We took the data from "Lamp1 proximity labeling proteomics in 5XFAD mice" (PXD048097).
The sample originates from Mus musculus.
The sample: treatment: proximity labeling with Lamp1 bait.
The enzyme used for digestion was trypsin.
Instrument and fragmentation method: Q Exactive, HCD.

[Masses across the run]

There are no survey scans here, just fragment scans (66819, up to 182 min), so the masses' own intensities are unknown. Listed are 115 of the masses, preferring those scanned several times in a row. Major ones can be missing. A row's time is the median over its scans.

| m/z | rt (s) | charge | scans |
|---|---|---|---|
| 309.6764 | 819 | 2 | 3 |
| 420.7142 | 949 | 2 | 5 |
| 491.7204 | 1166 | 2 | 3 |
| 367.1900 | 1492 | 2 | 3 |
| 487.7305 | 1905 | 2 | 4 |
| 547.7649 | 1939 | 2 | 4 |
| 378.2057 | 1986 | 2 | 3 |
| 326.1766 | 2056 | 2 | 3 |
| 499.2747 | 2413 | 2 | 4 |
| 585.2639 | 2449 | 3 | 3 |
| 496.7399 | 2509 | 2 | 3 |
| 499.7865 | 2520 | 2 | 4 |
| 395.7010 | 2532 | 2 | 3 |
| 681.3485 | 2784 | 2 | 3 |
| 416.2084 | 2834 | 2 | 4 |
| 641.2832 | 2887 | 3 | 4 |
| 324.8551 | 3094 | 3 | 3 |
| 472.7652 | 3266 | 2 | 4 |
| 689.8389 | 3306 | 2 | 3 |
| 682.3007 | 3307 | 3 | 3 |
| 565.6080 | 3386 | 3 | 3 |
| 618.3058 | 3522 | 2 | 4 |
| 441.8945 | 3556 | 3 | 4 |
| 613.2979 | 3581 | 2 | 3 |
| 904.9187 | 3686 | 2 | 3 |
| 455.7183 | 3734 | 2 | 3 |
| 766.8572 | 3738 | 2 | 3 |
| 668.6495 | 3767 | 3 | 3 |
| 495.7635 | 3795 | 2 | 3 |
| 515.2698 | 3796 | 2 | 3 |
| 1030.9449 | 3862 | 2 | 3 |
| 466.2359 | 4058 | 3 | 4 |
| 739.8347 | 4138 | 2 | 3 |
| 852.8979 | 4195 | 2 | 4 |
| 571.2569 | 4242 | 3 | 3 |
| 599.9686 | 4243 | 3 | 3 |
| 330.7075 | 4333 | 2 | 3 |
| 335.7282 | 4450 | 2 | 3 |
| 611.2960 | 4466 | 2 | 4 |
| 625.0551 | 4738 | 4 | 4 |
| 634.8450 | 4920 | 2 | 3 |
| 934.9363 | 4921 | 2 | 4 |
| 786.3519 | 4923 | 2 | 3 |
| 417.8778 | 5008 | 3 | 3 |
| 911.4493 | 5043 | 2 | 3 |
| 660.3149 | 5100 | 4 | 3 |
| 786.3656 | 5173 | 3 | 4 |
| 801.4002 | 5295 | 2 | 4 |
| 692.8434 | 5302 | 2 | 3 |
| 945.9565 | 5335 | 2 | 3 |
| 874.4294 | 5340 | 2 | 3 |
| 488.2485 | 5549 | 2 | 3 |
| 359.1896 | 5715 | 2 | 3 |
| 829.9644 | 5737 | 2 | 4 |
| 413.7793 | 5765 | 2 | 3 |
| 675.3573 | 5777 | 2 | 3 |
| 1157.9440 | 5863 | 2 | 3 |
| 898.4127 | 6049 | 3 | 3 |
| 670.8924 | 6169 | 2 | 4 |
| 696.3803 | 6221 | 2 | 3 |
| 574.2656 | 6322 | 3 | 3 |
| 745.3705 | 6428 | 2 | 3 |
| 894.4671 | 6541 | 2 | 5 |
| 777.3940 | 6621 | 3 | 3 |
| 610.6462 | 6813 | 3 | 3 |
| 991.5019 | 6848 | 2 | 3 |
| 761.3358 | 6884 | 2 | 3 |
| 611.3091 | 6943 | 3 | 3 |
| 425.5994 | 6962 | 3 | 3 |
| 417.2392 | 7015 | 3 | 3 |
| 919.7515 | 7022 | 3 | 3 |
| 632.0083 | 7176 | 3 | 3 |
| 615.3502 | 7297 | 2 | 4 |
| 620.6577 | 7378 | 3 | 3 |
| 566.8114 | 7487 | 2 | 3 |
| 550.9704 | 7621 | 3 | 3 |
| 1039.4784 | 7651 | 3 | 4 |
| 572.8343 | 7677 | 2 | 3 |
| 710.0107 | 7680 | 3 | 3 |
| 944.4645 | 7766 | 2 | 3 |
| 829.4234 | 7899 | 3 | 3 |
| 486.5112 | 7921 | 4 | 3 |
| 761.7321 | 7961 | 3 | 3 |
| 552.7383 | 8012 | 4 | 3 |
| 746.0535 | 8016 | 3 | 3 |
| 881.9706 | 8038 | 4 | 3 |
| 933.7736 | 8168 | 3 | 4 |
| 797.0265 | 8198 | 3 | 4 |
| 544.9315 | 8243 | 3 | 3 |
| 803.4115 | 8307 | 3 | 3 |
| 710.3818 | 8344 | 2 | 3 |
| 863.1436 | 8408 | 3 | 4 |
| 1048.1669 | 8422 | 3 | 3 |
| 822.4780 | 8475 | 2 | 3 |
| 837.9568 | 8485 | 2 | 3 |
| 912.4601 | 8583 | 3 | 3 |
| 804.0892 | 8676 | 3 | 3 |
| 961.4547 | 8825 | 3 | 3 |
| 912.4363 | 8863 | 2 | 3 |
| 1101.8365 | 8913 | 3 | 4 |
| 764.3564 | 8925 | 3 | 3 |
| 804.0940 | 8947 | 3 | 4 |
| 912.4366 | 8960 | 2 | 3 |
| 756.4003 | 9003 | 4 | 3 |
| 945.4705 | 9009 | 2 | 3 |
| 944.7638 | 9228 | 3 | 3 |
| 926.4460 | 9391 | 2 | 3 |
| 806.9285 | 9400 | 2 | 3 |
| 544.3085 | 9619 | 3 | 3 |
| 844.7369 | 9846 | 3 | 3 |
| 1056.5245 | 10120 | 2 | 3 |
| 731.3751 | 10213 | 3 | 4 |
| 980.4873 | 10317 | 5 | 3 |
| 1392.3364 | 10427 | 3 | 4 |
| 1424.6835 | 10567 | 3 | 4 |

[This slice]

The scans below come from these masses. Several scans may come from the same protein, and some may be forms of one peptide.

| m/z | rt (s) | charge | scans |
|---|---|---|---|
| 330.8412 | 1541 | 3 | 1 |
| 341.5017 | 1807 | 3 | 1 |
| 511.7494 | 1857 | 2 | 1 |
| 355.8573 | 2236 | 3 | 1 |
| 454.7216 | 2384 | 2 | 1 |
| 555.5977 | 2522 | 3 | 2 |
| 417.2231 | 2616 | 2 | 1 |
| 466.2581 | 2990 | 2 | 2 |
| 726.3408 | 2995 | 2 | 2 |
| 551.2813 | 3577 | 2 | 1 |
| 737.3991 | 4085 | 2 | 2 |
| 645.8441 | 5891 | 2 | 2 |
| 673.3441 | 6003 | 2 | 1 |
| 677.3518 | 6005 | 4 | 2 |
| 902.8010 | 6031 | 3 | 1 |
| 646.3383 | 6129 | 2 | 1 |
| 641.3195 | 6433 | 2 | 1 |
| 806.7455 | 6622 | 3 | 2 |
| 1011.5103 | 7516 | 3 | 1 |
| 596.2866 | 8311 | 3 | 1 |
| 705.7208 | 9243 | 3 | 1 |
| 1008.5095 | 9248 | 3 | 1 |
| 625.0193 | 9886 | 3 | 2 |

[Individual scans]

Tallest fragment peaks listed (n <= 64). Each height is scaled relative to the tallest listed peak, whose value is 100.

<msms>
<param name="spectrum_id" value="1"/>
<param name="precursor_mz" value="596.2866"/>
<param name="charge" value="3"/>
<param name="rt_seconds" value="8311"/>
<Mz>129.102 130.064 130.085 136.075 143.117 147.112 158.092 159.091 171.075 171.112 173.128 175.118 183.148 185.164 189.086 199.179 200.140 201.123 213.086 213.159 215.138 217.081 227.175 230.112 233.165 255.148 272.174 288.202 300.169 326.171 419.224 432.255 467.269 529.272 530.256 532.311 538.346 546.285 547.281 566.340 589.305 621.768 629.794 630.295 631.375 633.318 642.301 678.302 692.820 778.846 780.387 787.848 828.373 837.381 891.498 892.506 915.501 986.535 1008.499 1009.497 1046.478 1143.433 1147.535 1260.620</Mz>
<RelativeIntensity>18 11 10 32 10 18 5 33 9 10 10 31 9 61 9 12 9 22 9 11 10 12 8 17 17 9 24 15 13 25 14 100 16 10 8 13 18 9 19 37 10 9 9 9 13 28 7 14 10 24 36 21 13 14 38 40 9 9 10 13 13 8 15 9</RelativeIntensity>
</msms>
Peak annotations: no assignments
Best hit: unknown

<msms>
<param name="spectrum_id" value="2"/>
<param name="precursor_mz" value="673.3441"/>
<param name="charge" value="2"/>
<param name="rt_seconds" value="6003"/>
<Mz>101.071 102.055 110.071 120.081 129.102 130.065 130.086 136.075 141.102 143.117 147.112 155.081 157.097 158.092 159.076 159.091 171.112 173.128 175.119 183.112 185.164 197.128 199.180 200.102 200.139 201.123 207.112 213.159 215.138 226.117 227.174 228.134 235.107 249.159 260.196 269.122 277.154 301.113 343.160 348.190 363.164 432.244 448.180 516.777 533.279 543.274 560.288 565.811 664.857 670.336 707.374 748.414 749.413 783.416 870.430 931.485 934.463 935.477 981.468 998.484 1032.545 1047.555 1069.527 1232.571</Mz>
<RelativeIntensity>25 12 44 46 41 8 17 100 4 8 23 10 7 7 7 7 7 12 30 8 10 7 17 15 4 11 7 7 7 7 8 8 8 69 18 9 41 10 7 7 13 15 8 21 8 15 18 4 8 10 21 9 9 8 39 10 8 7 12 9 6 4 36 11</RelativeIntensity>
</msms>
Peak annotations: 147.112 y(1), 260.196 y(2), 432.244 y(4), 707.374 y(6), 870.430 y(7), 998.484 y(8), 1069.527 y(9), 277.154 b(2), 348.190 b(3), 129.102 y(1)-H2O, 130.086 y(1)-NH3, 543.274 y(5)-NH3, 981.468 y(8)-NH3, 249.159 a(2), 200.102 int AQ, 207.112 int YA-CO, 235.107 int YA, 301.113 int QGD, 363.164 int YAQ, 448.180 int FQGD, 101.071 Q immonium, 120.081 F immonium, 136.075 Y immonium
Best hit: LYAQYFQGDLK, 99%
From: [Pyruvate dehydrogenase (acetyl-transferring)] kinase isozyme 1, mitochondrial (Pdk1, Q8BFP9)

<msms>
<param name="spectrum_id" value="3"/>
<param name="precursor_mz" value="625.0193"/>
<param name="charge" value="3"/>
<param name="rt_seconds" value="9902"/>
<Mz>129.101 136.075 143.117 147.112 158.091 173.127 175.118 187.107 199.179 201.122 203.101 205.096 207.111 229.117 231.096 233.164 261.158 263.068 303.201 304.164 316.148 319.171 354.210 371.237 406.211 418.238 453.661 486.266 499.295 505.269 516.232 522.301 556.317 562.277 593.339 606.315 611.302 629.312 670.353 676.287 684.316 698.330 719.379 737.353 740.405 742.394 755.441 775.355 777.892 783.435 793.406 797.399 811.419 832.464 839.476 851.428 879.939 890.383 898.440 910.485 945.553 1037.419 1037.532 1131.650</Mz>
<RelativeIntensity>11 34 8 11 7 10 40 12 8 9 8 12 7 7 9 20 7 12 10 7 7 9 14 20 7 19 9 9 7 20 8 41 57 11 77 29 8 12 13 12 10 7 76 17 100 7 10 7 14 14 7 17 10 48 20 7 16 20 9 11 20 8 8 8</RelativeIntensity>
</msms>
Peak annotations: 175.118 y(1), 371.237 y(3), 499.295 y(4), 556.317 y(5), 719.379 y(6), 832.464 y(7), 945.553 y(8), 1131.650 y(10), 231.096 b(2), 516.232 b(5), 629.312 b(6), 742.394 b(7), 158.091 y(1)-NH3, 354.210 y(3)-NH3, 611.302 b(6)-H2O, 811.419 b(8)-H2O, 910.485 b(9)-H2O, 203.101 a(2), 136.075 Y immonium
Best hit: TEGDLLLSVLLYGQPVR, 99%
From: Tripartite motif-containing protein 3 (Trim3, Q9R1R2)
Likely interfering peptide: FGVEQDVDM(+15.99)VFASFIR/3 at m/z 625.97, with 205.096 b(2), 304.164 b(3), 522.301 y(4), 593.339 y(5), 676.287 b(6), 740.405 y(6), 775.355 b(7), 839.476 y(7), 890.383 b(8), 1037.419 b(9)

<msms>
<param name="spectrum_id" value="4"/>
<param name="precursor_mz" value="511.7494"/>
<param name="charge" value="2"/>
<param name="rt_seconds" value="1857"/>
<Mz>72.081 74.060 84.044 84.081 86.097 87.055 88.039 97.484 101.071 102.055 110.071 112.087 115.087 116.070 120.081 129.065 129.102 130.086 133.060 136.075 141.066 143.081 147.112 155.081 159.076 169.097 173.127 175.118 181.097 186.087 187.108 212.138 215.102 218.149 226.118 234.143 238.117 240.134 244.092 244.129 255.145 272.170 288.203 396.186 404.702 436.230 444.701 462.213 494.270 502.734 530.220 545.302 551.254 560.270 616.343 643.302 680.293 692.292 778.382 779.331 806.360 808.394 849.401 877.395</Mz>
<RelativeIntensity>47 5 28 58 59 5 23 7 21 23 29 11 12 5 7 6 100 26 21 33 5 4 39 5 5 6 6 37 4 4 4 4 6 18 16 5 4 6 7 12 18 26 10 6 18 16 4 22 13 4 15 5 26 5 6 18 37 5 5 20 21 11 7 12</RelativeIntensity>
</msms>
Peak annotations: 175.118 y(1), 436.230 y(3), 551.254 y(4), 680.293 y(5), 808.394 y(6), 404.702 y(6)++, 462.213 y(7)++, 215.102 b(2), 396.186 y(6)-NH3++, 187.108 a(2), 72.081 V immonium, 84.044 E-H2O immonium, 84.081 K-NH3 immonium, 87.055 N immonium, 88.039 D immonium, 102.055 E immonium, 112.087 R-NH3 immonium, 120.081 F immonium
Best hit: VDKEDFNR, 99%
From: Rap guanine nucleotide exchange factor 4 (Rapgef4, Q9EQZ6)

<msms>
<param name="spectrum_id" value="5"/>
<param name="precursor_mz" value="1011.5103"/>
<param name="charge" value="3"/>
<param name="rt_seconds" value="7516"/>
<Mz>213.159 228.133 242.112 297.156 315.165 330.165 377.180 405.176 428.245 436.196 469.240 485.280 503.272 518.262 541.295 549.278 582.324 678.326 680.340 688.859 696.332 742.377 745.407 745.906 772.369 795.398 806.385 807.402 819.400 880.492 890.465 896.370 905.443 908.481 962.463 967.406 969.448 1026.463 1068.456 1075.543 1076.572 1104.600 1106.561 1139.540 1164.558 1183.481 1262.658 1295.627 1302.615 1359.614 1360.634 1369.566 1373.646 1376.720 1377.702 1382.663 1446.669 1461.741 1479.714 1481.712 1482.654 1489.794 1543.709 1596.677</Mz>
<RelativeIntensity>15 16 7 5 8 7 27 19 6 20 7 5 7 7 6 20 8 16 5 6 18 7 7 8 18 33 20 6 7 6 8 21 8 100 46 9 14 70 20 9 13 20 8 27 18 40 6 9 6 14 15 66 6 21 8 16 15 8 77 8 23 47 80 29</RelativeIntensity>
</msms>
Peak annotations: 436.196 y(4), 549.278 y(5), 678.326 y(6), 806.385 y(7), 969.448 y(8), 1026.463 y(9), 1139.540 y(10), 1302.615 y(11), 1359.614 y(12), 1446.669 y(13), 1543.709 y(14), 772.369 y(14)++, 213.159 b(2), 795.398 b(7), 908.481 b(8), 503.272 b(9)++, 1104.600 b(10), 1262.658 b(12), 1376.720 b(13), 688.859 b(13)++, 1489.794 b(14), 745.407 b(14)++, 485.280 y(5)-CH4SO, 905.443 y(8)-CH4SO, 962.463 y(9)-CH4SO, 1295.627 y(12)-CH4SO, 1382.663 y(13)-CH4SO, 1479.714 y(14)-CH4SO, 890.465 b(8)-H2O, 680.340 b(13)-NH3++, 880.492 a(8), 228.133 int NL, 242.112 int PSG, 405.176 int PSGY, 469.240 int PVSAN, 518.262 int PSGYL, 582.324 int PVSANL, 745.906 b(14)++ iso1
Best hit: VLTSEQHIPVSANLPSGYLGYQELGM(+15.99)GR, 99%
From: Dedicator of cytokinesis protein 9 (Dock9, Q8BIK4)
Likely interfering peptide: TVNLNLWDTAGQEEYDR/2 at m/z 1012.47, with 315.165 b(3), 896.370 y(7), 967.406 y(8), 1068.456 y(9), 1183.481 y(10), 1369.566 y(11), 1482.654 y(12)

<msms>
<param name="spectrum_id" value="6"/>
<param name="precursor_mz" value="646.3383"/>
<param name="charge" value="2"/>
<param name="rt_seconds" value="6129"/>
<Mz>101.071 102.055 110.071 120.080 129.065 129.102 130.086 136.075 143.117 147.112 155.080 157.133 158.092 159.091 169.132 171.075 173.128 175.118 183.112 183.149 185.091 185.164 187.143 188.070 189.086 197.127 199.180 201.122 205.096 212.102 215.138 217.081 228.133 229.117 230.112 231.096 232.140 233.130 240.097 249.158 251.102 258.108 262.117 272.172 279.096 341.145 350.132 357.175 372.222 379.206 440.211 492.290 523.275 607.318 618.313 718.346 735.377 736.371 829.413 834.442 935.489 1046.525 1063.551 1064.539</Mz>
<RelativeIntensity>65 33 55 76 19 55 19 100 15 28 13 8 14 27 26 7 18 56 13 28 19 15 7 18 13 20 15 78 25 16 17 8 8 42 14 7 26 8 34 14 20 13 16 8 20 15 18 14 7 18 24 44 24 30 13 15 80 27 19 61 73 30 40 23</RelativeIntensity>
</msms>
Peak annotations: 175.118 y(1), 232.140 y(2), 379.206 y(3), 492.290 y(4), 607.318 y(5), 735.377 y(6), 834.442 y(7), 935.489 y(8), 1063.551 y(9), 229.117 b(2), 357.175 b(3), 158.092 y(1)-NH3, 718.346 y(6)-NH3, 1046.525 y(9)-NH3, 523.275 y(9)-H2O++, 440.211 b(4)-H2O, 201.122 a(2), 205.096 int FG, 212.102 int QT-H2O, 228.133 int VQ, 230.112 int QT, 258.108 int Q(+0.98)Q, 101.071 Q immonium, 120.080 F immonium
Best hit: VQ(+0.98)QTVQDLFGR, 98%
From: Stress-70 protein, mitochondrial (Hspa9, P38647)

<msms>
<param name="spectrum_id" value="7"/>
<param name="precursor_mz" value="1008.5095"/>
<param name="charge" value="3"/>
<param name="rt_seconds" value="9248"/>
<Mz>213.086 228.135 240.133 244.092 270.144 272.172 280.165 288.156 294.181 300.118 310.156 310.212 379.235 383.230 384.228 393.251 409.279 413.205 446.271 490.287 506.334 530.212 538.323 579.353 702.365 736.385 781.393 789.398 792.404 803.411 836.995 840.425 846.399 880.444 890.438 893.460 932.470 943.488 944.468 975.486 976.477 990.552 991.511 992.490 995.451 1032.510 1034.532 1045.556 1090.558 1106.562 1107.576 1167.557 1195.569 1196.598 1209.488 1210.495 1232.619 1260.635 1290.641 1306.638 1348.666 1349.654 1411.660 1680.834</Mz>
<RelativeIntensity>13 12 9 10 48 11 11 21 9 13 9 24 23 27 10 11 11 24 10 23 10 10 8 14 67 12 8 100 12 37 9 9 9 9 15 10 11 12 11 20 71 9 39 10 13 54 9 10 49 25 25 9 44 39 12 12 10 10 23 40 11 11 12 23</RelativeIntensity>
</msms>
Peak annotations: 490.287 y(4), 702.365 y(6), 789.398 y(7), 975.486 y(9), 1032.510 y(10), 1195.569 y(11), 1411.660 y(13), 288.156 b(3), 1306.638 y(12)-H2O, 270.144 b(3)-H2O, 383.230 b(4)-H2O, 579.353 b(6)-H2O, 294.181 int PVP, 300.118 int SPD, 310.212 int LPV, 393.251 int PVPV, 409.279 int VPVL, 506.334 int PVPVL, 538.323 int PVLVE
Best hit: SISLPVPVLVEDTSSSSEYGSVSPDTELK at M+1, 90%
From: Mitogen-activated protein kinase kinase kinase 5 (Map3k5, O35099)

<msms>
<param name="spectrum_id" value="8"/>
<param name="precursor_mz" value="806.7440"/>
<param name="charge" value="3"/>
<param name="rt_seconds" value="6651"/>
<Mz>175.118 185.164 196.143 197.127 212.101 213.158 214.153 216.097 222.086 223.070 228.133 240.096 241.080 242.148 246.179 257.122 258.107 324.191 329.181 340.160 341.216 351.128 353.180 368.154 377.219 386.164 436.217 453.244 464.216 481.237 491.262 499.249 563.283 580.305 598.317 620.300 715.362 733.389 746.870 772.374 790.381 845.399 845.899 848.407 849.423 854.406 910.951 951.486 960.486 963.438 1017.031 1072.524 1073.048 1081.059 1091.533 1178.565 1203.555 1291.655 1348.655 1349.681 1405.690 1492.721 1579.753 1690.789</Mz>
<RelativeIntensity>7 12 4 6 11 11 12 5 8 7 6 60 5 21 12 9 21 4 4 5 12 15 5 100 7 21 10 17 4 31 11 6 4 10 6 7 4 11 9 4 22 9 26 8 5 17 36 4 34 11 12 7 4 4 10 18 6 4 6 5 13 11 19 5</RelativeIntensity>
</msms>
Peak annotations: 246.179 y(2), 377.219 y(3), 491.262 y(4), 620.300 y(5), 733.389 y(6), 848.407 y(7), 963.438 y(8), 1091.533 y(9), 1178.565 y(10), 1291.655 y(11), 1405.690 y(13), 1492.721 y(14), 746.870 y(14)++, 1579.753 y(15), 790.381 y(15)++, 854.406 y(16)++, 910.951 y(17)++, 960.486 y(18)++, 1017.031 y(19)++, 1081.059 y(20)++, 258.107 b(2), 386.164 b(3), 499.249 b(4), 598.317 b(5), 1690.789 y(16)-NH3, 845.399 y(16)-H2O++, 845.899 y(16)-NH3++, 951.486 y(18)-H2O++, 240.096 b(2)-H2O, 241.080 b(2)-NH3, 368.154 b(3)-H2O, 481.237 b(4)-H2O, 580.305 b(5)-H2O, 185.164 int IV-CO, 213.158 int IV, 214.153 int QI-CO, 216.097 int QS, 228.133 int GGL, 242.148 int QI, 257.122 int QQ, 329.181 int IQS, 341.216 int QIV
Best hit: EQQIVIQSSGGLSKDDIENMVK, 99%
From: Stress-70 protein, mitochondrial (Hspa9, P38647)

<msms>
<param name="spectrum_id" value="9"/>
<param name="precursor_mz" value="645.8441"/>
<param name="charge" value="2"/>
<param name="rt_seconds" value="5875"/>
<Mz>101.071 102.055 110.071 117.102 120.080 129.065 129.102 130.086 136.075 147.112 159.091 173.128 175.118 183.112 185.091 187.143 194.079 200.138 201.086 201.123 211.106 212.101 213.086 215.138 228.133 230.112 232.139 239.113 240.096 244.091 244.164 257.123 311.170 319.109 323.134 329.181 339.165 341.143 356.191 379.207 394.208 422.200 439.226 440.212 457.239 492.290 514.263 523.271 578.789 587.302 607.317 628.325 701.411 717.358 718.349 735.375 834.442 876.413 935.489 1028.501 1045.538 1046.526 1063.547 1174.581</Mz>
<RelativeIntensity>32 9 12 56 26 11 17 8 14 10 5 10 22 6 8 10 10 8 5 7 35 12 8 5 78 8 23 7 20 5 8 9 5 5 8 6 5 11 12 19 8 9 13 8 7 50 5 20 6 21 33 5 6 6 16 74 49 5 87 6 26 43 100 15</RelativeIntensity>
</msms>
Relative to scan 6, the neutral mass is about 0.99 Da lighter. Shared peaks include that scan's y(2), y(3), y(4), y(5), y(6), y(7), y(8) and y(9). Shifted by that mass: that scan's b(2) to 228.133, b(3) to 356.191.
Peak annotations: 175.118 y(1), 232.139 y(2), 379.207 y(3), 492.290 y(4), 607.317 y(5), 735.375 y(6), 834.442 y(7), 935.489 y(8), 1063.547 y(9), 228.133 b(2), 356.191 b(3), 457.239 b(4), 717.358 y(6)-H2O, 718.349 y(6)-NH3, 1045.538 y(9)-H2O, 1046.526 y(9)-NH3, 523.271 y(9)-H2O++, 1174.581 y(10)-NH3, 587.302 y(10)-H2O++, 211.106 b(2)-NH3, 339.165 b(3)-NH3, 439.226 b(4)-H2O, 440.212 b(4)-NH3, 200.138 a(2), 173.128 int TV-CO, 183.112 int TV-H2O, 201.123 int TV, 212.101 int QT-H2O, 230.112 int QT, 244.091 int QD, 257.123 int QQ, 311.170 int QTV-H2O, 329.181 int QTV, 101.071 Q immonium, 120.080 F immonium
Best hit: VQQTVQDLFGR, 99%
From: Stress-70 protein, mitochondrial (Hspa9, P38647)

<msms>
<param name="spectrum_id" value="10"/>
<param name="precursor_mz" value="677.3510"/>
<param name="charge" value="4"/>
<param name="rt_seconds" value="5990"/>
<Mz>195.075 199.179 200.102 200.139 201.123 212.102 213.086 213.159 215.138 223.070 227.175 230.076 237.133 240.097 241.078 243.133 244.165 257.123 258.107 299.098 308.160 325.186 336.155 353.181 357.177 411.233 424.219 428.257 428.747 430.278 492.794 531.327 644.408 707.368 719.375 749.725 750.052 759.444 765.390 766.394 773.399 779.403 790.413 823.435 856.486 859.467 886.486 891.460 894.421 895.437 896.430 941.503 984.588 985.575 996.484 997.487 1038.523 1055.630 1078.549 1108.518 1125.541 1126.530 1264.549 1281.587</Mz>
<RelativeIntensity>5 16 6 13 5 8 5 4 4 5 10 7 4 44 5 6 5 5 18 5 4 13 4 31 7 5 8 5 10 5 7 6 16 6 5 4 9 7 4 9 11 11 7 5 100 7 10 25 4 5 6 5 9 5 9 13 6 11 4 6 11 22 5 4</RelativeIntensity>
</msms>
Peak annotations: 430.278 y(4), 531.327 y(5), 644.408 y(6), 759.444 y(7), 856.486 y(8), 428.747 y(8)++, 984.588 y(9), 492.794 y(9)++, 1055.630 y(10), 773.399 y(14)++, 891.460 y(16)++, 779.403 y(21)+++, 258.107 b(2), 859.467 y(16)-CH4SO++, 240.097 b(2)-H2O, 241.078 b(2)-NH3, 353.181 b(3)-H2O, 424.219 b(4)-H2O, 200.102 int AQ, 200.139 int AK, 213.086 int PD, 215.138 int LT, 237.133 int VH, 257.123 int QQ
Best hit: EQLAQQQVHVEM(+15.99)DVAKPDLTAALR, 90%
From: Glial fibrillary acidic protein (Gfap, P03995)

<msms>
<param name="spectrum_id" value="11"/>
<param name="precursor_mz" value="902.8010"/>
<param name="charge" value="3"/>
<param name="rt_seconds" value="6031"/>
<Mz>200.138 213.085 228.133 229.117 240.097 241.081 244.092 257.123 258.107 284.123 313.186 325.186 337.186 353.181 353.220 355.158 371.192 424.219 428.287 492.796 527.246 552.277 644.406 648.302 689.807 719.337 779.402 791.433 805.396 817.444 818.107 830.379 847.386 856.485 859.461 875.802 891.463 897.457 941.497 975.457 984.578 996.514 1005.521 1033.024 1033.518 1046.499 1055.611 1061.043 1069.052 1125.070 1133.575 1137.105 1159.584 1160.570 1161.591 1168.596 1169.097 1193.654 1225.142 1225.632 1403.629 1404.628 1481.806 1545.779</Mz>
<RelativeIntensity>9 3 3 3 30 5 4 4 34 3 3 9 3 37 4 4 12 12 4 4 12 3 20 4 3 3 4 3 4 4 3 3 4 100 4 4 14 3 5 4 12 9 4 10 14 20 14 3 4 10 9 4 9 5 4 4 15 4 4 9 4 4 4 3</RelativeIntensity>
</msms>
Same neutral mass as scan 10, in a different charge state. The peaks in common include scan 10's b(2), y(6), y(8), y(9), y(9)++, y(10), y(16)++ and y(21)+++.
Peak annotations: 644.406 y(6), 856.485 y(8), 984.578 y(9), 492.796 y(9)++, 1055.611 y(10), 1545.779 y(14), 891.463 y(16)++, 1069.052 y(19)++, 1168.596 y(21)++, 779.402 y(21)+++, 1225.142 y(22)++, 258.107 b(2), 371.192 b(3), 1161.591 b(10), 719.337 b(12)++, 859.461 y(16)-CH4SO++, 996.514 y(18)-NH3++, 1159.584 y(21)-H2O++, 240.097 b(2)-H2O, 241.081 b(2)-NH3, 353.181 b(3)-H2O, 424.219 b(4)-H2O, 552.277 b(5)-H2O, 200.138 int AK, 213.085 int PD, 228.133 int QV, 229.117 int VE, 257.123 int QQ, 313.186 int QLA
Best hit: EQLAQQQVHVEM(+15.99)DVAKPDLTAALR, 90%
From: Glial fibrillary acidic protein (Gfap, P03995)

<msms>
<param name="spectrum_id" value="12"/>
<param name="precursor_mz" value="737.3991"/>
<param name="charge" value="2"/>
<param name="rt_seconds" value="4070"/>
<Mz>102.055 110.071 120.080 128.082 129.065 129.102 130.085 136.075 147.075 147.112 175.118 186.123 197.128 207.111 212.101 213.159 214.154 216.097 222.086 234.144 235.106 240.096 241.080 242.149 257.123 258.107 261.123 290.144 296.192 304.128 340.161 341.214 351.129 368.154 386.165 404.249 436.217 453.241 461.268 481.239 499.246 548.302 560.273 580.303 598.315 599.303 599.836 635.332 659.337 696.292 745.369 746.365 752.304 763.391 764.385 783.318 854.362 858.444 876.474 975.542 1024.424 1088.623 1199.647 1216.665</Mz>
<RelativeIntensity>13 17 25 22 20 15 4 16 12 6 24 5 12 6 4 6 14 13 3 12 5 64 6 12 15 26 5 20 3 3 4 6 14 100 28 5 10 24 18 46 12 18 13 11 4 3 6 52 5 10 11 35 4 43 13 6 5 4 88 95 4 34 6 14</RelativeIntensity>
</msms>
Relative to scan 8, this peptide measures about 944.43 Da lighter. Shared peaks include that scan's b(2), b(3), b(4) and b(5). Shifted by that mass: scan 8's y(9) to 147.112 (y(1) here), y(10) to 234.144 (y(2) here), y(13) to 461.268 (y(5) here), y(14) to 548.302 (y(6) here), y(15) to 635.332 (y(7) here).
Peak annotations: 147.112 y(1), 234.144 y(2), 404.249 y(4), 461.268 y(5), 548.302 y(6), 635.332 y(7), 763.391 y(8), 876.474 y(9), 975.542 y(10), 1088.623 y(11), 258.107 b(2), 386.165 b(3), 499.246 b(4), 598.315 b(5), 129.102 y(1)-H2O, 130.085 y(1)-NH3, 746.365 y(8)-NH3, 1199.647 y(12)-NH3, 599.836 y(12)-H2O++, 240.096 b(2)-H2O, 241.080 b(2)-NH3, 368.154 b(3)-H2O, 481.239 b(4)-H2O, 580.303 b(5)-H2O, 102.055 a(1), 213.159 int IV, 214.154 int QI-CO, 216.097 int QS, 242.149 int QI, 257.123 int QQ, 341.214 int QIV
Best hit: EQQIVIQSSGGLSK, 99%
From: Stress-70 protein, mitochondrial (Hspa9, P38647)

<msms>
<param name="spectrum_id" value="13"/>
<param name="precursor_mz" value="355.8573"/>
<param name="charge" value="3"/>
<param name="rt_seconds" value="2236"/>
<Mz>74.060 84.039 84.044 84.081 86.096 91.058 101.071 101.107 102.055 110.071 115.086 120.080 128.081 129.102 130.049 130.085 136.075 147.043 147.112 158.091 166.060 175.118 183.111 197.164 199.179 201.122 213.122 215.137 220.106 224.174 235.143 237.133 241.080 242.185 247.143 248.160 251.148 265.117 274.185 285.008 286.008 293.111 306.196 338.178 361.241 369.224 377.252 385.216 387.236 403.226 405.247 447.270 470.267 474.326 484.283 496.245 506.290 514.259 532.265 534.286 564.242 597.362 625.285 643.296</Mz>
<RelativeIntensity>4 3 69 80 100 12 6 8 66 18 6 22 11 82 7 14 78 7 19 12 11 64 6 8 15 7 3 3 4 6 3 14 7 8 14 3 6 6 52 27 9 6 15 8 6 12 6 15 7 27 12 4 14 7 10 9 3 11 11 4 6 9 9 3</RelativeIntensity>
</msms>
Peak annotations: 175.118 y(1), 274.185 y(2), 403.226 y(3), 532.265 y(4), 242.185 b(2), 405.247 b(3), 534.286 b(4), 158.091 y(1)-NH3, 385.216 y(3)-H2O, 514.259 y(4)-H2O, 643.296 y(5)-H2O, 224.174 b(2)-H2O, 387.236 b(3)-H2O, 101.107 a(1), 377.252 a(3), 506.290 a(4), 84.044 E-H2O immonium, 84.081 K-NH3 immonium, 86.096 L/I immonium, 102.055 E immonium, 136.075 Y immonium
Best hit: KIYEEEVR, 99%
From: Glial fibrillary acidic protein (Gfap, P03995)

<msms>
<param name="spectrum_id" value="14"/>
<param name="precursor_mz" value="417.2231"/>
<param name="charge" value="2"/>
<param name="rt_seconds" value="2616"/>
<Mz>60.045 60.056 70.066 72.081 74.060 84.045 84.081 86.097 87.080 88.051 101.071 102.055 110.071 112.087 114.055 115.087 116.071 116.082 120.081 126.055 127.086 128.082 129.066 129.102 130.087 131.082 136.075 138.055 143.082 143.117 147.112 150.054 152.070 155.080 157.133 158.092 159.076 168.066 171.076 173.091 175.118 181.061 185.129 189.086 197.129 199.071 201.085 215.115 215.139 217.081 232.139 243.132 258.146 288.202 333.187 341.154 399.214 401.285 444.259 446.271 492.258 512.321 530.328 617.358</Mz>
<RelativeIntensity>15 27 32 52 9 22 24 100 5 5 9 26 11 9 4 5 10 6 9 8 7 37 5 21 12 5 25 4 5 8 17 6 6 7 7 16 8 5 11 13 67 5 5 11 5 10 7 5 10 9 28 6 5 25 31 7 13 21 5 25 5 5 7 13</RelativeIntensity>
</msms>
Peak annotations: 175.118 y(1), 288.202 y(2), 401.285 y(3), 530.328 y(4), 617.358 y(5), 217.081 b(2), 158.092 y(1)-NH3, 512.321 y(4)-H2O, 199.071 b(2)-H2O, 102.055 a(1), 189.086 a(2), 60.045 S immonium, 84.045 E-H2O immonium, 86.097 L/I immonium, 112.087 R-NH3 immonium
Best hit: ESSELLR, 99%
From: Rap guanine nucleotide exchange factor 4 (Rapgef4, Q9EQZ6)

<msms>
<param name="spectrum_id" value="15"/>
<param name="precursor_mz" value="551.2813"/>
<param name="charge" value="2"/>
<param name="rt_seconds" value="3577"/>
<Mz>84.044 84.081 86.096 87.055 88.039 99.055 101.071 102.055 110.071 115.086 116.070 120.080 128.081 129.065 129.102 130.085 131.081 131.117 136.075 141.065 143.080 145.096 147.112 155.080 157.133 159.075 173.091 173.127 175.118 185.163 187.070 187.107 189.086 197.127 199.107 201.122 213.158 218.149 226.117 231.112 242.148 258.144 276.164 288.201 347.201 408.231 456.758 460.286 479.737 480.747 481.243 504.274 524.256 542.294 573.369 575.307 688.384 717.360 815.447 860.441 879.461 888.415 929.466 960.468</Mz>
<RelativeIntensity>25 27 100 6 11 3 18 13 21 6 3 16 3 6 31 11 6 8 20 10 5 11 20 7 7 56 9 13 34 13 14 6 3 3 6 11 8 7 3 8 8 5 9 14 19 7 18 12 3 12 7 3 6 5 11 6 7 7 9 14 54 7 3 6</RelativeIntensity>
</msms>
Peak annotations: no assignments
Best hit: no reliable match

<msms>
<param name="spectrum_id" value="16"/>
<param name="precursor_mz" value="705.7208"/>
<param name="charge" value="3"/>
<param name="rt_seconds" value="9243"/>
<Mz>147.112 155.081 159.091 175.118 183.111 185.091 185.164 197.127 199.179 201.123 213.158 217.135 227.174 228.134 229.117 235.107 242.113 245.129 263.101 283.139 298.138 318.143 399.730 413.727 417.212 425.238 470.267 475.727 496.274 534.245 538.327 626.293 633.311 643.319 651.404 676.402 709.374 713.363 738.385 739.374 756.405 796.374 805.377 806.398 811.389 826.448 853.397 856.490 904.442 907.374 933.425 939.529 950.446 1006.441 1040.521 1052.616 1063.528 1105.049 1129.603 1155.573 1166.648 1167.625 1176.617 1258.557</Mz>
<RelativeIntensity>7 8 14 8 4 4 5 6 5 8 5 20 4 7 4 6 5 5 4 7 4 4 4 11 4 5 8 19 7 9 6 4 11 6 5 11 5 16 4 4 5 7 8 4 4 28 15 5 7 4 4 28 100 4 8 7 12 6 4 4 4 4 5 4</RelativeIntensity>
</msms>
Peak annotations: 175.118 y(1), 826.448 y(7), 413.727 y(7)++, 939.529 y(8), 470.267 y(8)++, 1167.625 y(10), 709.374 y(12)++, 1176.617 b(10), 228.134 b(4)-H2O++
Best hit: KEKSKPSYEVLTVQEPPR, 90%
From: Selenocysteine insertion sequence-binding protein 2 (Secisbp2, Q3U1C4)

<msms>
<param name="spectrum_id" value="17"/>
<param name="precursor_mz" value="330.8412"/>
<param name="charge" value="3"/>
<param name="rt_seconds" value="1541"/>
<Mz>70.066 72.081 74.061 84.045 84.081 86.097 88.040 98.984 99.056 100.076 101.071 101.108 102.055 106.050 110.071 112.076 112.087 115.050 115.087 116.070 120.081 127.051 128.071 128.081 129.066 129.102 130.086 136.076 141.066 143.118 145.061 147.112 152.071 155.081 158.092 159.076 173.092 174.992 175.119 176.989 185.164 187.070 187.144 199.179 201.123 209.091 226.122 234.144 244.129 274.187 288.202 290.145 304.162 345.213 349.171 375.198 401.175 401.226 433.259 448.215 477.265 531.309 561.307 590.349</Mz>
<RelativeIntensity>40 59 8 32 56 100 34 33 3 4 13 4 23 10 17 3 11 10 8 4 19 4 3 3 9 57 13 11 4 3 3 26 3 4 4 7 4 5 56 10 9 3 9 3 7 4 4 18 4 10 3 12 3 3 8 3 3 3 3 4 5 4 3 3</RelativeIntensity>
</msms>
Peak annotations: 147.112 y(1), 74.061 y(1)++, 234.144 y(2), 349.171 y(3), 477.265 y(4), 590.349 y(5), 345.213 y(6)++, 129.102 y(1)-H2O, 130.086 y(1)-NH3, 88.040 a(1), 145.061 a(2), 72.081 V immonium, 84.045 E-H2O immonium, 84.081 K-NH3 immonium, 86.097 L/I immonium, 101.108 K immonium, 102.055 E immonium
Best hit: DGEVIKDSK, 99%
From: Glial fibrillary acidic protein (Gfap, P03995)

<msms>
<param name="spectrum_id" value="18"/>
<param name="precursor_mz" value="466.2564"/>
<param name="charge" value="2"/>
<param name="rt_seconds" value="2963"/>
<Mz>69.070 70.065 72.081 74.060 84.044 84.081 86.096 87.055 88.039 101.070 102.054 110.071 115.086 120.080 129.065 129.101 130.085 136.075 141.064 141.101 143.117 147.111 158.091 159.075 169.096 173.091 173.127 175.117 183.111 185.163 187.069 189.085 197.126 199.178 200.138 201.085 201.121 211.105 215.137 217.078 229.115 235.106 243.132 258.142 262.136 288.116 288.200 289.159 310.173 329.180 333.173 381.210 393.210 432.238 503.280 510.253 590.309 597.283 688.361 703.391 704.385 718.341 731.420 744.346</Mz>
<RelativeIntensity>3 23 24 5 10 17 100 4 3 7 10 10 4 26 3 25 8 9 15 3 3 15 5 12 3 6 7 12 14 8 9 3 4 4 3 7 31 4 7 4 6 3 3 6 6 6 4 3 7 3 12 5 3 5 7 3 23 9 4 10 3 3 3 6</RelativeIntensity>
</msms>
Peak annotations: 147.111 y(1), 262.136 y(2), 333.173 y(3), 432.238 y(4), 503.280 y(5), 590.309 y(6), 703.391 y(7), 229.115 b(2), 129.101 y(1)-H2O, 130.085 y(1)-NH3, 211.105 b(2)-H2O, 102.054 a(1), 201.121 a(2), 141.064 int SA-H2O, 159.075 int SA, 258.142 int SAV, 329.180 int SAVA, 72.081 V immonium, 84.044 E-H2O immonium, 84.081 K-NH3 immonium, 86.096 L/I immonium, 88.039 D immonium
Best hit: EVISAVADK, 99%
From: Rap guanine nucleotide exchange factor 4 (Rapgef4, Q9EQZ6)
Likely interfering peptide: ADFSEAYK/2 at m/z 465.71, with 187.069 b(2), 310.173 y(2), 381.210 y(3), 510.253 y(4), 597.283 y(5), 744.346 y(6)

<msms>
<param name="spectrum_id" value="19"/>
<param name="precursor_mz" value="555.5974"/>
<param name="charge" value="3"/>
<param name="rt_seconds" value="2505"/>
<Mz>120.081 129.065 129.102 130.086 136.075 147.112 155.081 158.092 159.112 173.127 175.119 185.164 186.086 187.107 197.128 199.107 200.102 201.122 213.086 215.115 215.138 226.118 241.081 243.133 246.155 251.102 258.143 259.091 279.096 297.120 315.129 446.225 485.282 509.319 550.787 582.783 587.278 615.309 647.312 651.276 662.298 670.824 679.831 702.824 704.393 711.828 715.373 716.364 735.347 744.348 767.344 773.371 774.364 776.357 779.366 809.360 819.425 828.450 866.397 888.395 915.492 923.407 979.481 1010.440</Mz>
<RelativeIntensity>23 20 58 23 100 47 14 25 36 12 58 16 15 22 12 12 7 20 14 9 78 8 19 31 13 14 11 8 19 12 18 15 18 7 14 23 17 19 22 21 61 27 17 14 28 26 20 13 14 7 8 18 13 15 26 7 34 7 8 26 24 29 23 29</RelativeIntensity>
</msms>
Peak annotations: 175.119 y(1), 246.155 y(2), 651.276 y(5), 779.366 y(6), 979.481 y(8), 582.783 y(10)++, 647.312 y(11)++, 711.828 y(12)++, 776.357 y(13)++, 243.133 b(2), 158.092 y(1)-NH3, 587.278 y(5)-CH4SO, 715.373 y(6)-CH4SO, 828.450 y(7)-CH4SO, 915.492 y(8)-CH4SO, 550.787 y(10)-CH4SO++, 615.309 y(11)-CH4SO++, 679.831 y(12)-CH4SO++, 702.824 y(12)-H2O++, 744.348 y(13)-CH4SO++, 767.344 y(13)-H2O++, 215.138 a(2), 297.120 int EGQ-H2O, 315.129 int EGQ
Best hit: LEEEGQSLKEEM(+15.99)AR, 99%
From: Glial fibrillary acidic protein (Gfap, P03995)

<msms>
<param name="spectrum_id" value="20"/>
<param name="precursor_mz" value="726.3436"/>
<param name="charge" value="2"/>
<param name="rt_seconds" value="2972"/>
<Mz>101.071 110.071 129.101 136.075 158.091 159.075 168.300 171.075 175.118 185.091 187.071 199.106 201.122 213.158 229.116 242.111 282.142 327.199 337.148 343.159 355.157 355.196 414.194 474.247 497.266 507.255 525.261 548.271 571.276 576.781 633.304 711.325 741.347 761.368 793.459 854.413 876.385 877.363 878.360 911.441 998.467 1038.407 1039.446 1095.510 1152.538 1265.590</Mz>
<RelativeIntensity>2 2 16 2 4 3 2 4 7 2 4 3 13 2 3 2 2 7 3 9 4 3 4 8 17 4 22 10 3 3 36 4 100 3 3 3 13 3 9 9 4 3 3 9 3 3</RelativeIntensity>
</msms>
Peak annotations: no assignments
Best hit: unassigned

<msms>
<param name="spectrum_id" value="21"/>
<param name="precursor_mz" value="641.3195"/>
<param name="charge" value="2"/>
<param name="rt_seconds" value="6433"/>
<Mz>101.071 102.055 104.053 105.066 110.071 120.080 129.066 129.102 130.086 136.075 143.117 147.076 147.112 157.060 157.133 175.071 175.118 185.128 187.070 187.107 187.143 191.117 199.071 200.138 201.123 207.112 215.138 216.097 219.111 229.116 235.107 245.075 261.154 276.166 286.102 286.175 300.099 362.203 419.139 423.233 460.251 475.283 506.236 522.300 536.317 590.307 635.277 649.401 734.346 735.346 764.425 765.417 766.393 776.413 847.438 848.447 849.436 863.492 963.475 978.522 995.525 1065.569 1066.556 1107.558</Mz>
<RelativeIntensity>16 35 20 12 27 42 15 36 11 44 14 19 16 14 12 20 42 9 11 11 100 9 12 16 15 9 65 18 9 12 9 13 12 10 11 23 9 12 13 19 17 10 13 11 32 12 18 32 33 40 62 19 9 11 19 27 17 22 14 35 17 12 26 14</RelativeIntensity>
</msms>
Peak annotations: 175.118 y(1), 276.166 y(2), 423.233 y(3), 536.317 y(4), 649.401 y(5), 764.425 y(6), 863.492 y(7), 978.522 y(8), 1107.558 y(9), 175.071 b(2), 419.139 b(4), 157.060 b(2)-H2O, 286.102 b(3)-H2O, 147.076 a(2), 102.055 E immonium, 120.080 F immonium
Best hit: SSEDVDIIFTR, 99%
From: Rap guanine nucleotide exchange factor 4 (Rapgef4, Q9EQZ6)
Likely interfering peptide: TLAFASVDLTNK/2 at m/z 640.35, with 147.112 y(1), 215.138 b(2), 261.154 y(2), 286.175 b(3), 362.203 y(3), 475.283 y(4), 590.307 y(5), 776.413 y(7)

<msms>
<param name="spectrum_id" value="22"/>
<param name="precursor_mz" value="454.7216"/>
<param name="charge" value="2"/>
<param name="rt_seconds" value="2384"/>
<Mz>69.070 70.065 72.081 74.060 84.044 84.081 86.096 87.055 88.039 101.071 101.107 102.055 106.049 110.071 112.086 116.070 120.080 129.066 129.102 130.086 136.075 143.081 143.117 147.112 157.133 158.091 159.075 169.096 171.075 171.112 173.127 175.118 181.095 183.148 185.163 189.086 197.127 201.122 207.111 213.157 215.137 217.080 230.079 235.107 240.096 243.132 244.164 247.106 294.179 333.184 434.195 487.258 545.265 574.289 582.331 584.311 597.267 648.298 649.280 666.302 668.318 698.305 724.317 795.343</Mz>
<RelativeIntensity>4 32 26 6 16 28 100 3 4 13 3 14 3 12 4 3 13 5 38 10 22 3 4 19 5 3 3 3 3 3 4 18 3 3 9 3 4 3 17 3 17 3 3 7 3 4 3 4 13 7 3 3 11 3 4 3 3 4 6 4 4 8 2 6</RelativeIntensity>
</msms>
Peak annotations: 147.112 y(1), 294.179 y(2), 666.302 y(5), 795.343 y(6), 243.132 b(2), 129.102 y(1)-H2O, 130.086 y(1)-NH3, 648.298 y(5)-H2O, 649.280 y(5)-NH3, 215.137 a(2), 84.044 E-H2O immonium, 84.081 K-NH3 immonium, 86.096 L/I immonium, 88.039 D immonium, 101.071 Q immonium, 101.107 K immonium, 102.055 E immonium, 120.080 F immonium
Best hit: IEQEDFK, 85%
From: Rap guanine nucleotide exchange factor 4 (Rapgef4, Q9EQZ6)

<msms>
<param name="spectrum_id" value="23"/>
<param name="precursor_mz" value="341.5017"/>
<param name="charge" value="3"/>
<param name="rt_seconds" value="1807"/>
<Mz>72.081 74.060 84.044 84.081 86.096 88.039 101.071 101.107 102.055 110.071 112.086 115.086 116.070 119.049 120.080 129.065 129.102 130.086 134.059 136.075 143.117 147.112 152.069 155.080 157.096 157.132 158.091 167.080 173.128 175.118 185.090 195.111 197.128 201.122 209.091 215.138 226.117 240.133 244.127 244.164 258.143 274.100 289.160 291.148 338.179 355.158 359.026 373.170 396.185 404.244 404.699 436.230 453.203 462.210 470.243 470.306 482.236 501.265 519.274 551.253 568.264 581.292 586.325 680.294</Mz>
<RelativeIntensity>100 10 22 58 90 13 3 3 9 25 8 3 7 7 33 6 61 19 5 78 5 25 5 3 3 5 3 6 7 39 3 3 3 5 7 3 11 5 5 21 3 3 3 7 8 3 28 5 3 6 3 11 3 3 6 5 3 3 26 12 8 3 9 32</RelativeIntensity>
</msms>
Same neutral mass as scan 4, in a different charge state. Shared peaks include that scan's y(1), y(3), y(4), y(5), y(6)++ and y(7)++.
Peak annotations: 175.118 y(1), 289.160 y(2), 436.230 y(3), 551.253 y(4), 680.294 y(5), 404.699 y(6)++, 462.210 y(7)++, 158.091 y(1)-NH3, 396.185 y(6)-NH3++, 453.203 y(7)-H2O++, 355.158 int DKE-H2O, 373.170 int DKE, 72.081 V immonium, 84.044 E-H2O immonium, 84.081 K-NH3 immonium, 88.039 D immonium, 101.107 K immonium, 102.055 E immonium, 112.086 R-NH3 immonium, 120.080 F immonium
Best hit: VDKEDFNR, 99%
From: Rap guanine nucleotide exchange factor 4 (Rapgef4, Q9EQZ6)

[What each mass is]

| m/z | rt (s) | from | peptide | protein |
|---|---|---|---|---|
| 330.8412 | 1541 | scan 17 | DGEVIKDSK | Gfap |
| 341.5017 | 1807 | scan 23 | VDKEDFNR | Rapgef4 |
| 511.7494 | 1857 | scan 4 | VDKEDFNR | Rapgef4 |
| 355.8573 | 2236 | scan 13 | KIYEEEVR | Gfap |
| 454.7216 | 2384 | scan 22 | IEQEDFK | Rapgef4 |
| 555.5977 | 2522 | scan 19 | LEEEGQSLKEEM(+15.99)AR | Gfap |
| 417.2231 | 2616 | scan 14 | ESSELLR | Rapgef4 |
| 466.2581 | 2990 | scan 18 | EVISAVADK | Rapgef4 |
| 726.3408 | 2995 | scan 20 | not assigned | - |
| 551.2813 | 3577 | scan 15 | not assigned | - |
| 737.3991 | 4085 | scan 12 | EQQIVIQSSGGLSK | Hspa9 |
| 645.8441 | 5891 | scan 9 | VQQTVQDLFGR | Hspa9 |
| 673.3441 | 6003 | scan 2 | LYAQYFQGDLK | Pdk1 |
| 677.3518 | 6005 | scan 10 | EQLAQQQVHVEM(+15.99)DVAKPDLTAALR | Gfap |
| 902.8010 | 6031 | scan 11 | EQLAQQQVHVEM(+15.99)DVAKPDLTAALR | Gfap |
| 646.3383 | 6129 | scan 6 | VQ(+0.98)QTVQDLFGR | Hspa9 |
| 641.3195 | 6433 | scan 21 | SSEDVDIIFTR | Rapgef4 |
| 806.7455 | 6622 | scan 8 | EQQIVIQSSGGLSKDDIENMVK | Hspa9 |
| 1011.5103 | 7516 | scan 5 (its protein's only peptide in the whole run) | VLTSEQHIPVSANLPSGYLGYQELGM(+15.99)GR | Dock9 (rests on one peptide) |
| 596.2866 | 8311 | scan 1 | not assigned | - |
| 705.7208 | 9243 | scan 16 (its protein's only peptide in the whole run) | KEKSKPSYEVLTVQEPPR | Secisbp2 (rests on one peptide) |
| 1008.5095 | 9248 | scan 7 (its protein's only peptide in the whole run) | SISLPVPVLVEDTSSSSEYGSVSPDTELK at M+1 | Map3k5 (rests on one peptide) |
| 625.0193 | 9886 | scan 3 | TEGDLLLSVLLYGQPVR | Trim3 |

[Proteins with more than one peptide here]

- Scans 4, 14, 18, 21, 22 and 23: 5 peptides of Rap guanine nucleotide exchange factor 4 (Rapgef4, Q9EQZ6). These scans cover residues 27-37, 131-144, 448-455 and 694-702 of its 1011 residues.
- Scans 6, 8, 9 and 12: 3 peptides of Stress-70 protein, mitochondrial (Hspa9, P38647). These scans cover residues 395-405 and 542-563 of its 679 residues.
- Scans 10, 11, 13, 17 and 19: 4 peptides of Glial fibrillary acidic protein (Gfap, P03995). These scans cover residues 199-206, 210-233, 328-341 and 414-422 of its 430 residues.